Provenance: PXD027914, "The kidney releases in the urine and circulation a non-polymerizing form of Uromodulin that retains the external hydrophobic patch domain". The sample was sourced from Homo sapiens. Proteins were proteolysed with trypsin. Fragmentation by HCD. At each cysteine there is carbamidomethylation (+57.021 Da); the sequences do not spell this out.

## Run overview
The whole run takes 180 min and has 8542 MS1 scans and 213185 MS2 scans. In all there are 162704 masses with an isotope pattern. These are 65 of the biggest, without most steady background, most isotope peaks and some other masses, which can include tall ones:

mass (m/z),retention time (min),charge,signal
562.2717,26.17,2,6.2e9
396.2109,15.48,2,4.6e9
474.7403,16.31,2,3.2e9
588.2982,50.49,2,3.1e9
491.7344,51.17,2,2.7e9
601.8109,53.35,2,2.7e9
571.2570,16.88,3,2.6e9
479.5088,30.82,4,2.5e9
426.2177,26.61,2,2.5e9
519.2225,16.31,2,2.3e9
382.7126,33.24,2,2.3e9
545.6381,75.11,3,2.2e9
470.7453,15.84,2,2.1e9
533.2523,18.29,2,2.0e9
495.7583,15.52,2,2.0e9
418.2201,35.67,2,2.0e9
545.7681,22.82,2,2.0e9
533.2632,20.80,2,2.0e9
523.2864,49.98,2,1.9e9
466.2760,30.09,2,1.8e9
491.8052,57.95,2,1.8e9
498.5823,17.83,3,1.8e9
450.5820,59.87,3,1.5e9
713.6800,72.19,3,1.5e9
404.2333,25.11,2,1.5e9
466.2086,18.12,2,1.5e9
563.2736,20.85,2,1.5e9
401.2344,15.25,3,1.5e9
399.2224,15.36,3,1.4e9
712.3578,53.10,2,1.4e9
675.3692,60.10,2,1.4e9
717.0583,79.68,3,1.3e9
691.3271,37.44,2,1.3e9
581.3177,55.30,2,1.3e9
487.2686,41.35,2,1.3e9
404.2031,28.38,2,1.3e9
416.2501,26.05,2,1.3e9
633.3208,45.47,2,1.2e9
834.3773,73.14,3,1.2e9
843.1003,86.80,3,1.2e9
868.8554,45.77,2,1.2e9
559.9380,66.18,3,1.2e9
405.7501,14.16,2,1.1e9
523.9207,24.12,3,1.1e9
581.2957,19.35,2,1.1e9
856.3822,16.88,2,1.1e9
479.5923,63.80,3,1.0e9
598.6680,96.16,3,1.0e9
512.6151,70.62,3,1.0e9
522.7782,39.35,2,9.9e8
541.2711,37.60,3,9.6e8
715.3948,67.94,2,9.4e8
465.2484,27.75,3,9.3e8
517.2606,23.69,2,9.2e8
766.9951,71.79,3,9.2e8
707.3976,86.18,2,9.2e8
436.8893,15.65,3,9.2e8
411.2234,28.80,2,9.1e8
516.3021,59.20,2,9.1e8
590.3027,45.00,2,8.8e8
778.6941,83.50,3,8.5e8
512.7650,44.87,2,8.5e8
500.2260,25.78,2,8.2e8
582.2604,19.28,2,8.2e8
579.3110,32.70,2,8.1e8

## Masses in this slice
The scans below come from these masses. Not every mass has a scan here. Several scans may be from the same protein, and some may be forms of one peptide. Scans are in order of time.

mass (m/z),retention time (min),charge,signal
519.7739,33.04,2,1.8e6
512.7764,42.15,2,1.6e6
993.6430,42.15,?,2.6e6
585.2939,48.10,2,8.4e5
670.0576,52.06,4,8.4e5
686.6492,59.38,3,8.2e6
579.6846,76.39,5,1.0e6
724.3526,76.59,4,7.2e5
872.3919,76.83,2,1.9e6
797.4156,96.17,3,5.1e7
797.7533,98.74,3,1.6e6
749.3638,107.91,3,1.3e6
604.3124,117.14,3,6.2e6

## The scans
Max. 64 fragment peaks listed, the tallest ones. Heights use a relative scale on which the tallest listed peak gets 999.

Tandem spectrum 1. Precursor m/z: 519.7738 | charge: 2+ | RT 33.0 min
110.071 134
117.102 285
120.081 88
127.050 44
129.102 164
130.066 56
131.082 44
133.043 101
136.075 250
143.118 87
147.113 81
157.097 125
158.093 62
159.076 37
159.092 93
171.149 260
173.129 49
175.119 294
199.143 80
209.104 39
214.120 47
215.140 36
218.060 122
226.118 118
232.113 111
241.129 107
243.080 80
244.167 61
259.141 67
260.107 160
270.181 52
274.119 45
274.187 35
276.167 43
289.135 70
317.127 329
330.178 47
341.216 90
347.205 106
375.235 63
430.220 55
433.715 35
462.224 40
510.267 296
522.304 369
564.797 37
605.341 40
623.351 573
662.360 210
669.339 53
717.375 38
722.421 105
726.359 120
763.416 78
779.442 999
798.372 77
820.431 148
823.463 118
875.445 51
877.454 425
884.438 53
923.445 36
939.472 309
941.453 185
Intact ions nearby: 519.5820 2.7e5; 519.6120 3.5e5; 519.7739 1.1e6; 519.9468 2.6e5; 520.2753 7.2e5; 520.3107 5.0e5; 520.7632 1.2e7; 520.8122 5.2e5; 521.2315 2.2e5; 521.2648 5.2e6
Rank 1: VCGVLYATR
Probability correct: 99%
Ion assignments: 175.12 = y1+, 276.17 = y2+, 347.21 = y3+, 510.27 = y4+, 623.35 = y5+, 722.42 = y6+, 779.44 = y7+, 939.47 = y8+, 260.11 = b2+, 317.13 = b3+, 158.09 = y1-NH3+, 259.14 = y2-NH3+, 330.18 = y3-NH3+, 605.34 = y5-H2O+, 232.11 = a2+, 289.14 = a3+, 129.10 = int GV-CO, 157.10 = int GV, 218.06 = int CG, 270.18 = int GVL, 133.04 = immonium C(cam), 136.08 = immonium Y

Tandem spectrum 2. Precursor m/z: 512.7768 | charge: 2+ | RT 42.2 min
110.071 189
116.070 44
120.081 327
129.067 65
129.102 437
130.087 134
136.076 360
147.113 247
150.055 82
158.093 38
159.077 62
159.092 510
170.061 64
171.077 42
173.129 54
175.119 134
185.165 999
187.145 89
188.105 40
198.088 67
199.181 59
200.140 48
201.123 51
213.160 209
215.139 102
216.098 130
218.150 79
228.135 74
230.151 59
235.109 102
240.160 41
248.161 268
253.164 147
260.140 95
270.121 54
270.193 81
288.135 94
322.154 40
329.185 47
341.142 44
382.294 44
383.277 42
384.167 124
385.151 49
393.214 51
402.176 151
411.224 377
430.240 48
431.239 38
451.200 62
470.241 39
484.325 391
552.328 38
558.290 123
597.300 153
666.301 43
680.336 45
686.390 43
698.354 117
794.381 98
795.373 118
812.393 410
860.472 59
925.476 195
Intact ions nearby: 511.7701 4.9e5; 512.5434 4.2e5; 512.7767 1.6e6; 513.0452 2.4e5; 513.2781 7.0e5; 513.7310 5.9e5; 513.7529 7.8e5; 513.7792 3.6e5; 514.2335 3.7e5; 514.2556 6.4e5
Rank 1: VLNTWYTK
Probability correct: 99%
Ion assignments: 147.11 = y1+, 248.16 = y2+, 411.22 = y3+, 597.30 = y4+, 698.35 = y5+, 812.39 = y6+, 925.48 = y7+, 213.16 = b2+, 129.10 = y1-H2O+, 130.09 = y1-NH3+, 230.15 = y2-H2O+, 393.21 = y3-H2O+, 680.34 = y5-H2O+, 794.38 = y6-H2O+, 795.37 = y6-NH3+, 185.17 = a2+, 188.11 = int NT-CO, 198.09 = int NT-H2O, 200.14 = int LN-CO, 216.10 = int NT, 228.14 = int LN, 260.14 = int TW-CO, 270.12 = int TW-H2O, 288.14 = int TW, 329.19 = int LNT, 384.17 = int NTW-H2O, 402.18 = int NTW, 451.20 = int TWY, 136.08 = immonium Y, 159.09 = immonium W

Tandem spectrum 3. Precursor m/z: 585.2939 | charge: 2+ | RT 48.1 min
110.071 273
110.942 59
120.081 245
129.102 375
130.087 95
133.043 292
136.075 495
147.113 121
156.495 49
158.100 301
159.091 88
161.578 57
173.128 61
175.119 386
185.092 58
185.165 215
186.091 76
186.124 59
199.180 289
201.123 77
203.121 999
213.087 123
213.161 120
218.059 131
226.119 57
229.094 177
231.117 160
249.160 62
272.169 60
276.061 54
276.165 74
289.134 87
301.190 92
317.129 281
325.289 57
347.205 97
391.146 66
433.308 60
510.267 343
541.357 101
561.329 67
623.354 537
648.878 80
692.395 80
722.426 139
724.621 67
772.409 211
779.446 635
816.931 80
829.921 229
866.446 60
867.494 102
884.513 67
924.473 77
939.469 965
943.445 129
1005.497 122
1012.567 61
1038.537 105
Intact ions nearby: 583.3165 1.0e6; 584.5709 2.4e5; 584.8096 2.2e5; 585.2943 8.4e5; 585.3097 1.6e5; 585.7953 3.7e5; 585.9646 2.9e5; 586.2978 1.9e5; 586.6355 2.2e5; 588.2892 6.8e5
Against scan 1, this peptide measures about 131.04 Da heavier. Recurring here: that scan's y1+, y2+, y3+, y4+, y5+, y6+, y7+ and y8+. Moved by the same mass: scan 1's b2+ to 391.15 (b3+ here).
Rank 1: MVCGVLYATR
Probability correct: 99%
Ion assignments: 175.12 = y1+, 276.17 = y2+, 347.21 = y3+, 510.27 = y4+, 623.35 = y5+, 722.43 = y6+, 779.45 = y7+, 939.47 = y8+, 1038.54 = y9+, 231.12 = b2+, 391.15 = b3+, 203.12 = a2+, 185.17 = int VL-CO, 213.16 = int VL, 218.06 = int CG, 317.13 = int VCG, 133.04 = immonium C(cam), 136.08 = immonium Y

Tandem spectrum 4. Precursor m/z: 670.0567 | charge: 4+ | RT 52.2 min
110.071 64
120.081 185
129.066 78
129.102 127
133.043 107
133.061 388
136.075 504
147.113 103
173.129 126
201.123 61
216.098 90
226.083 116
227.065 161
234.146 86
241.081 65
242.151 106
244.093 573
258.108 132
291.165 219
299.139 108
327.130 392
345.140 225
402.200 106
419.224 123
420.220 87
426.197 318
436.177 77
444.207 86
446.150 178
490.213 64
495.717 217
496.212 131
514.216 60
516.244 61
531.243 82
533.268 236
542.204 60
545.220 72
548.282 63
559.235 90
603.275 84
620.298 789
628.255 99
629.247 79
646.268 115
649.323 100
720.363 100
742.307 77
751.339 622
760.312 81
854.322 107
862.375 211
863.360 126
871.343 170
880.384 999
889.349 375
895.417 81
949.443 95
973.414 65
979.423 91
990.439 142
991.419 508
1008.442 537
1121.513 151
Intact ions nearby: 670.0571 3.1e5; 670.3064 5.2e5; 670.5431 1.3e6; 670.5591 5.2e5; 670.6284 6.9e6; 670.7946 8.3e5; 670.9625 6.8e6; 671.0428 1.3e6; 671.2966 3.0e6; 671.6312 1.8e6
Rank 1: TM(ox)NTRTEEIFYYYDTNTGKEGK
Probability correct: 60%
Ion assignments: 147.11 = y1+, 949.44 = y9+, 979.42 = b8+, 490.21 = b8++, 620.30 = b10++, 129.10 = y1-H2O+, 120.08 = immonium F, 136.08 = immonium Y

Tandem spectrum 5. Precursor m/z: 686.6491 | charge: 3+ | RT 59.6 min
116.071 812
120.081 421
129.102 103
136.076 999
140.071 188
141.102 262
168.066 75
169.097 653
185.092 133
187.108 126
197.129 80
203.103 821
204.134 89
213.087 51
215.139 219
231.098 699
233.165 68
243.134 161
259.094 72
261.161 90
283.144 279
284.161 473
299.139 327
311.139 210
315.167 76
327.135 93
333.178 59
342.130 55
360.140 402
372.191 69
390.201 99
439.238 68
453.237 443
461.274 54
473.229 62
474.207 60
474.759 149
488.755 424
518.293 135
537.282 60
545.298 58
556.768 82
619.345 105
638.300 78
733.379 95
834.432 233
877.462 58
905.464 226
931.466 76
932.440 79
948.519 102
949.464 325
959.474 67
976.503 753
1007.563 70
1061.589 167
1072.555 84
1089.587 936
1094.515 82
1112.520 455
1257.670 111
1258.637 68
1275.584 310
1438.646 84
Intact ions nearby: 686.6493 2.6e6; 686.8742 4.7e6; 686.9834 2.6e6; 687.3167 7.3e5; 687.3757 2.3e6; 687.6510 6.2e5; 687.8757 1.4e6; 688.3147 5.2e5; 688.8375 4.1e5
Rank 1: TEEIFYYYDTNTGKEGK
Probability correct: 99%
Ion assignments: 204.13 = y2+, 333.18 = y3+, 461.27 = y4+, 518.29 = y5+, 619.35 = y6+, 733.38 = y7+, 834.43 = y8+, 949.46 = y9+, 1112.52 = y10+, 556.77 = y10++, 1275.58 = y11+, 638.30 = y11++, 1438.65 = y12+, 231.10 = b2+, 360.14 = b3+, 473.23 = b4+, 129.10 = y1-H2O+, 187.11 = y2-NH3+, 315.17 = y3-H2O+, 932.44 = y9-NH3+, 1094.52 = y10-H2O+, 213.09 = b2-H2O+, 342.13 = b3-H2O+, 203.10 = a2+, 215.14 = int EI-CO, 233.17 = int IF-CO, 243.13 = int EI, 259.09 = int EE, 261.16 = int IF, 283.14 = int FY-CO, 299.14 = int YY-CO, 311.14 = int FY, 327.14 = int YY, 372.19 = int EIF-H2O, 390.20 = int EIF, 120.08 = immonium F, 136.08 = immonium Y

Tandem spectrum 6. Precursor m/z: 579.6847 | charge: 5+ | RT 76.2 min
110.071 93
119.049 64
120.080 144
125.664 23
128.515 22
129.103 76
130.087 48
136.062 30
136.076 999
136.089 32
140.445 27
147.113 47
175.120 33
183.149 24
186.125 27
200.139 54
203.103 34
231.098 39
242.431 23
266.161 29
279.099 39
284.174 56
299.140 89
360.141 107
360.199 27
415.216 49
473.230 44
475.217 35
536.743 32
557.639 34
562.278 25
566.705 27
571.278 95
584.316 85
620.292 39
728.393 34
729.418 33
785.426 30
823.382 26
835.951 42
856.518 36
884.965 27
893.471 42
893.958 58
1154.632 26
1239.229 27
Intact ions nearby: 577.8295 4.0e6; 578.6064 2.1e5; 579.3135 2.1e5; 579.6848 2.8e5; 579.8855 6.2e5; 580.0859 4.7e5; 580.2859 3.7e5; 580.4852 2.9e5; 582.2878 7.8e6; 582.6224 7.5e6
Compared with scan 5, this peptide measures about 836.46 Da heavier. The peaks in common include that scan's b2+, b3+ and b4+.
Rank 1: TEEIFYYYDTNTGKEGKLDIVMHK
Probability correct: 90%
Ion assignments: 147.11 = y1+, 284.17 = y2+, 415.22 = y3+, 728.39 = y13++, 785.43 = y14++, 835.95 = y15++, 557.64 = y15+++, 893.47 = y16++, 231.10 = b2+, 360.14 = b3+, 473.23 = b4+, 620.29 = b5+, 129.10 = y1-H2O+, 130.09 = y1-NH3+, 266.16 = y2-H2O+, 884.97 = y16-NH3++, 203.10 = a2+, 186.13 = int GK, 279.10 = int YD, 110.07 = immonium H, 120.08 = immonium F, 136.08 = immonium Y

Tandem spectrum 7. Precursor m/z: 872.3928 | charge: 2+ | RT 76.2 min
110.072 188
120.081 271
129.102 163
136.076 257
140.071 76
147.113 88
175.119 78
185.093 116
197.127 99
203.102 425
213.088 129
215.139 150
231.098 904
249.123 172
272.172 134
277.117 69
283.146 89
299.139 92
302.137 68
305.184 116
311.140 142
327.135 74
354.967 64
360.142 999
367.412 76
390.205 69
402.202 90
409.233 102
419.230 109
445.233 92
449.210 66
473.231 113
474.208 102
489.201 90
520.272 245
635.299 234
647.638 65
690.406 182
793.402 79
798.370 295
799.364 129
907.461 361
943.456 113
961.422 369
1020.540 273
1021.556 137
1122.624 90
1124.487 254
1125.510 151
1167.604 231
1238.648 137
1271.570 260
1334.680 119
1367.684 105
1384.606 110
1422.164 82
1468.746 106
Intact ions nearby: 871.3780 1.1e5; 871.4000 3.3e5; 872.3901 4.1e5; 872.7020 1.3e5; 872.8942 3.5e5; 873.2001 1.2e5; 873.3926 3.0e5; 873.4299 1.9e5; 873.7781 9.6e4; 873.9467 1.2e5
Relative to scan 5, the neutral mass is about 314.15 Da lighter. Shared peaks include that scan's b2+, b3+ and b4+. Shifted by that mass: scan 5's y6+ to 305.18 (y3+ here), y7+ to 419.23 (y4+ here), y8+ to 520.27 (y5+ here), y9+ to 635.30 (y6+ here), y10+ to 798.37 (y7+ here).
Rank 1: TEEIFYYYDTNTGK
Probability correct: 99%
Ion assignments: 147.11 = y1+, 305.18 = y3+, 419.23 = y4+, 520.27 = y5+, 635.30 = y6+, 798.37 = y7+, 961.42 = y8+, 1124.49 = y9+, 1271.57 = y10+, 231.10 = b2+, 360.14 = b3+, 473.23 = b4+, 129.10 = y1-H2O+, 402.20 = y4-NH3+, 213.09 = b2-H2O+, 203.10 = a2+, 445.23 = a4+, 283.15 = int FY-CO, 299.14 = int YY-CO, 311.14 = int FY, 327.14 = int YY, 390.21 = int EIF, 120.08 = immonium F, 136.08 = immonium Y

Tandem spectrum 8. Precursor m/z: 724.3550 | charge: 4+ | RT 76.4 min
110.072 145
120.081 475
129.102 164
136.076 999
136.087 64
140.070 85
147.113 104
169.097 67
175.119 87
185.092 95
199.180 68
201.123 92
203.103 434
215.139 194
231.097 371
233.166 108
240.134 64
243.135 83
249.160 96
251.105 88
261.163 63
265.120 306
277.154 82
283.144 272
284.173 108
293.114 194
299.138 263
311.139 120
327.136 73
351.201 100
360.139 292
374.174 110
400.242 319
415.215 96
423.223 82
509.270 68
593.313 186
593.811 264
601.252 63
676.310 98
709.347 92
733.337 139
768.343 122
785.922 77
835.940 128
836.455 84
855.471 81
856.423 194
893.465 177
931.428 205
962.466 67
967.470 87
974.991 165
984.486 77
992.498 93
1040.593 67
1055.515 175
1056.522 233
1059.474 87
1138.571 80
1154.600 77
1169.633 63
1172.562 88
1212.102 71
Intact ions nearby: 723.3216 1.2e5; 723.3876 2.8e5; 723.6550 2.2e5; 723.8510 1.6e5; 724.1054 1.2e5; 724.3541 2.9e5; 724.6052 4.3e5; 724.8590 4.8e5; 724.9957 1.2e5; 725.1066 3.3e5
Same neutral mass as scan 6, at another charge and at about the same time. Recurring here: that scan's b2+, b3+, y1+, y2+, y3+, y15++ and y16++.
Rank 1: TEEIFYYYDTNTGKEGKLDIVMHK
Probability correct: 99%
Ion assignments: 147.11 = y1+, 284.17 = y2+, 415.22 = y3+, 855.47 = y7+, 1040.59 = y9+, 1169.63 = y10+, 835.94 = y15++, 893.47 = y16++, 974.99 = y17++, 1056.52 = y18++, 231.10 = b2+, 360.14 = b3+, 129.10 = y1-H2O+, 203.10 = a2+, 215.14 = int EI-CO, 243.14 = int EI, 283.14 = int FY-CO, 299.14 = int YY-CO, 311.14 = int FY, 327.14 = int YY, 110.07 = immonium H, 120.08 = immonium F, 136.08 = immonium Y

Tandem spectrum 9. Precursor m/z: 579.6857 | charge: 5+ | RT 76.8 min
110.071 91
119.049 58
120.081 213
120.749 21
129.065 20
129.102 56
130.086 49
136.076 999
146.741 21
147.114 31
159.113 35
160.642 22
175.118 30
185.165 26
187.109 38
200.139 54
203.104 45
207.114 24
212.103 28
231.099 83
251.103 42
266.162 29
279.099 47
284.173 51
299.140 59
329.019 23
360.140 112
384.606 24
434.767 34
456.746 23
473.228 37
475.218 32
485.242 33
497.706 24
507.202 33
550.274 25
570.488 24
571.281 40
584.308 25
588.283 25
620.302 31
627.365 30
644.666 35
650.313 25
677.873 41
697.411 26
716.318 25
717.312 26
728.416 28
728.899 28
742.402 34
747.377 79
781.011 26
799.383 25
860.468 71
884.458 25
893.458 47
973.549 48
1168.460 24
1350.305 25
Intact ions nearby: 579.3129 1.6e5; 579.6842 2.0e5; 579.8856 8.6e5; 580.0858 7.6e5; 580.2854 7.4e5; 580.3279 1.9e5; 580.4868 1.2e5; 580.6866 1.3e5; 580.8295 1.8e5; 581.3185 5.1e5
Same neutral mass as scan 8, at another charge and at about the same time. The peaks in common include that scan's b2+, b3+, y1+, y2+ and y16++.
Rank 1: TEEIFYYYDTNTGKEGKLDIVMHK
Probability correct: 90%
Ion assignments: 147.11 = y1+, 284.17 = y2+, 627.37 = y5+, 742.40 = y6+, 677.87 = y12++, 728.42 = y13++, 893.46 = y16++, 231.10 = b2+, 360.14 = b3+, 473.23 = b4+, 620.30 = b5+, 129.10 = y1-H2O+, 130.09 = y1-NH3+, 266.16 = y2-H2O+, 884.46 = y16-H2O++, 203.10 = a2+, 251.10 = int YD-CO, 279.10 = int YD, 110.07 = immonium H, 120.08 = immonium F, 136.08 = immonium Y

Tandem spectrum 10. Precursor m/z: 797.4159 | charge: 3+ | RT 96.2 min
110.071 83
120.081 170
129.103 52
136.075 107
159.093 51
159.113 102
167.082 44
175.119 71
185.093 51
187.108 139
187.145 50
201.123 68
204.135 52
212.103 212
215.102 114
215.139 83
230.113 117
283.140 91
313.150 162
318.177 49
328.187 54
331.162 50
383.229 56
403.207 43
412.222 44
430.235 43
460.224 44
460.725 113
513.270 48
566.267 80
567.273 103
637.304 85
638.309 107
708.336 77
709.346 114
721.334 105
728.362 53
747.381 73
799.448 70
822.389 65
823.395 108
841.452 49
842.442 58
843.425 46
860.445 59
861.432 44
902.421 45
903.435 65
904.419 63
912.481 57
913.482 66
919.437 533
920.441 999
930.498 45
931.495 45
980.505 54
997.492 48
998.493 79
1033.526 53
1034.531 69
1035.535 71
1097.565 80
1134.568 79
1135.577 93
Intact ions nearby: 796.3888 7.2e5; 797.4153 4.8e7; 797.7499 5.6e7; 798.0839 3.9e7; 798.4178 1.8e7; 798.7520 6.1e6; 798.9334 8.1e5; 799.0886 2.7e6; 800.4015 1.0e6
Rank 1: VN(deam)LTTNTIAVTQTLPNAAYNNR
Probability correct: 85%
Ion assignments: 175.12 = y1+, 403.21 = y3+, 566.27 = y4+, 637.30 = y5+, 708.34 = y6+, 822.39 = y7+, 919.44 = y8+, 460.22 = y8++, 215.10 = b2+, 328.19 = b3+, 902.42 = y8-NH3+, 187.11 = a2+, 283.14 = int PNA, 313.15 = int TQT-H2O, 331.16 = int TQT, 136.08 = immonium Y

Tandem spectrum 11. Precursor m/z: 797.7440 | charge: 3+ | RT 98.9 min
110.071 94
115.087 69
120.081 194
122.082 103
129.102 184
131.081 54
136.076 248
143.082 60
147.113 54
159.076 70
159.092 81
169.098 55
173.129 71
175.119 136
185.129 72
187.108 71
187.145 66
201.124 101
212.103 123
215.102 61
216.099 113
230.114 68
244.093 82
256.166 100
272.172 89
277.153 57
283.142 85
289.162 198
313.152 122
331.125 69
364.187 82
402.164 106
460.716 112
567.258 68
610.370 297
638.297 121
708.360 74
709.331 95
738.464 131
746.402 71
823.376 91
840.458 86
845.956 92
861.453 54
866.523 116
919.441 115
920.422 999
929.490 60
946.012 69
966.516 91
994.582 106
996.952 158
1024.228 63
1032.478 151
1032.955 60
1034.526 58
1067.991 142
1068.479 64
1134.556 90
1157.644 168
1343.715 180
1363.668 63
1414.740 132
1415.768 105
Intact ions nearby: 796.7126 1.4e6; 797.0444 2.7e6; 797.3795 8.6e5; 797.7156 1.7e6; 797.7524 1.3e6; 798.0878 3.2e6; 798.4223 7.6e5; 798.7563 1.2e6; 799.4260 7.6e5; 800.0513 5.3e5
Relative to scan 10, this peptide measures about 0.98 Da heavier. Shared peaks include that scan's b2+ and y1+. Shifted by that mass: scan 10's y4+ to 567.26, y5+ to 638.30, y6+ to 709.33, y7+ to 823.38, y8+ to 920.42.
Rank 1: VN(deam)LTTNTIAVTQTLPNAAYN(deam)NR
Probability correct: 85%
Alternative assignments: VNLTTN(deam)TIAVTQTLPNAAYN(deam)NR 10%; VN(deam)LTTNTIAVTQTLPNAAYNN(deam)R 5%
Too few site-determining ions to place the modification firmly.
Ion assignments (first sequence): 175.12 = y1+, 289.16 = y2+, 567.26 = y4+, 638.30 = y5+, 709.33 = y6+, 823.38 = y7+, 920.42 = y8+, 460.72 = y8++, 1134.56 = y10+, 1363.67 = y12+, 215.10 = b2+, 929.49 = b9+, 840.46 = b8-H2O+, 187.11 = a2+, 283.14 = int PNA, 136.08 = immonium Y

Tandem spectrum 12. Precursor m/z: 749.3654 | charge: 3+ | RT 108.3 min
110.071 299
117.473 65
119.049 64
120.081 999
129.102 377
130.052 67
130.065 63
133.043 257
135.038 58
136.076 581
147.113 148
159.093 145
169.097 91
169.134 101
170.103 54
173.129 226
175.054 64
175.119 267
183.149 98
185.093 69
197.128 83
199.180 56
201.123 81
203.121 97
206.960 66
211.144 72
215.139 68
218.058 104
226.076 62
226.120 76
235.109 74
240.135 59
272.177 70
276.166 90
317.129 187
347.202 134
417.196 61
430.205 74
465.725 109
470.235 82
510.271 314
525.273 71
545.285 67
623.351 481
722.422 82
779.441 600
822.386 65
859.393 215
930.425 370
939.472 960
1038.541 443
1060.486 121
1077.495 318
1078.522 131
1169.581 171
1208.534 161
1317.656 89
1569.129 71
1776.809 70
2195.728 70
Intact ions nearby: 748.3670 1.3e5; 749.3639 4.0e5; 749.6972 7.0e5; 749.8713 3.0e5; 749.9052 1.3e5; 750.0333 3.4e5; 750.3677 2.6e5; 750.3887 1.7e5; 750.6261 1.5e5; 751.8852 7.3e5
Against scan 3, the neutral mass is about 1076.50 Da heavier. Recurring here: that scan's y2+, y3+, y4+, y5+, y6+, y7+, y8+ and y9+.
Rank 1: (pyro)-QYKPSASNAFMVCGVLYATR
Probability correct: 99%
Ion assignments: 175.12 = y1+, 276.17 = y2+, 347.20 = y3+, 510.27 = y4+, 623.35 = y5+, 722.42 = y6+, 779.44 = y7+, 939.47 = y8+, 470.24 = y8++, 1038.54 = y9+, 1169.58 = y10+, 859.39 = b8+, 430.21 = b8++, 930.43 = b9+, 465.73 = b9++, 1077.50 = b10+, 1208.53 = b11+, 1060.49 = b10-NH3+, 185.09 = int PS, 218.06 = int CG, 235.11 = int YA, 317.13 = int VCG, 120.08 = immonium F, 133.04 = immonium C(cam), 136.08 = immonium Y

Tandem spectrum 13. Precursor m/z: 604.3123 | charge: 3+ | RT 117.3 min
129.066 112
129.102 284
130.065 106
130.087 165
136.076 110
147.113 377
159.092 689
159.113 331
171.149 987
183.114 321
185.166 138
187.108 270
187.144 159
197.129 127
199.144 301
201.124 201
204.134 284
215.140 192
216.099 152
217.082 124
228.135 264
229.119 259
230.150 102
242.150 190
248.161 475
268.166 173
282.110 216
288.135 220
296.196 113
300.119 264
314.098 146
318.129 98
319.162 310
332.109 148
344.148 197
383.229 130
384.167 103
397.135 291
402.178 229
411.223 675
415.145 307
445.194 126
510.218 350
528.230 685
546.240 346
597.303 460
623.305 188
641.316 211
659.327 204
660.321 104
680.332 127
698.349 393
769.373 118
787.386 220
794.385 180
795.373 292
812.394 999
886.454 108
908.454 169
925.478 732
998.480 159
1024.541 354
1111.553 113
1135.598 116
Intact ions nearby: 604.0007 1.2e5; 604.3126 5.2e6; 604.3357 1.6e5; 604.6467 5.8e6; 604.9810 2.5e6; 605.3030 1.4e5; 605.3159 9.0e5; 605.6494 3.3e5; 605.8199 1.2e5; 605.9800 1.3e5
Relative to scan 2, the neutral mass is about 786.38 Da heavier. Recurring here: that scan's y1+, y2+, y3+, y4+, y5+, y6+ and y7+.
Rank 1: LN(deam)DTTLQVLNTWYTK
Probability correct: 95%
Ion assignments: 147.11 = y1+, 248.16 = y2+, 411.22 = y3+, 597.30 = y4+, 698.35 = y5+, 812.39 = y6+, 925.48 = y7+, 1024.54 = y8+, 229.12 = b2+, 344.15 = b3+, 445.19 = b4+, 546.24 = b5+, 659.33 = b6+, 787.39 = b7+, 886.45 = b8+, 129.10 = y1-H2O+, 130.09 = y1-NH3+, 230.15 = y2-H2O+, 794.39 = y6-H2O+, 795.37 = y6-NH3+, 908.45 = y7-NH3+, 528.23 = b5-H2O+, 641.32 = b6-H2O+, 769.37 = b7-H2O+, 201.12 = a2+, 187.14 = int TL-CO, 197.13 = int TL-H2O, 215.14 = int TL, 216.10 = int NT, 217.08 = int DT, 228.14 = int QV, 242.15 = int LQ, 288.14 = int TW, 300.12 = int DTT-H2O, 314.10 = int N(deam)DT-H2O, 318.13 = int DTT, 332.11 = int N(deam)DT, 384.17 = int NTW-H2O, 402.18 = int NTW, 136.08 = immonium Y, 159.09 = immonium W

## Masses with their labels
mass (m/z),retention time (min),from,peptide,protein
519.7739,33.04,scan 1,VCGVLYATR,OLFM4
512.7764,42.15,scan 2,VLNTWYTK,OLFM4
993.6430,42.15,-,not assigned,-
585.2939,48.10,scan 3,MVCGVLYATR,OLFM4
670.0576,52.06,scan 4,TM(ox)NTRTEEIFYYYDTNTGKEGK (uncertain),"OLFM4, if the peptide is right"
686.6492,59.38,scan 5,TEEIFYYYDTNTGKEGK,OLFM4
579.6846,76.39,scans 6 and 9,TEEIFYYYDTNTGKEGKLDIVMHK,OLFM4
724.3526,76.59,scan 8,TEEIFYYYDTNTGKEGKLDIVMHK,OLFM4
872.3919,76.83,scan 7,TEEIFYYYDTNTGK,OLFM4
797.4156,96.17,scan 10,VN(deam)LTTNTIAVTQTLPNAAYNNR,OLFM4
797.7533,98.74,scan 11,VN(deam)LTTNTIAVTQTLPNAAYN(deam)NR (site uncertain),OLFM4
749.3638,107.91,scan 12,(pyro)-QYKPSASNAFMVCGVLYATR,OLFM4
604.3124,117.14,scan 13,LN(deam)DTTLQVLNTWYTK,OLFM4

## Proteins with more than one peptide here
- Scans 1, 2, 3, 5, 6, 7, 8, 9, 10, 11, 12 and 13: 9 peptides of Olfactomedin-4 (OLFM4, Q6UX06). These scans cover residues 351-372, 410-444 and 450-473 of its 510 residues. Scan 4 may belong here too.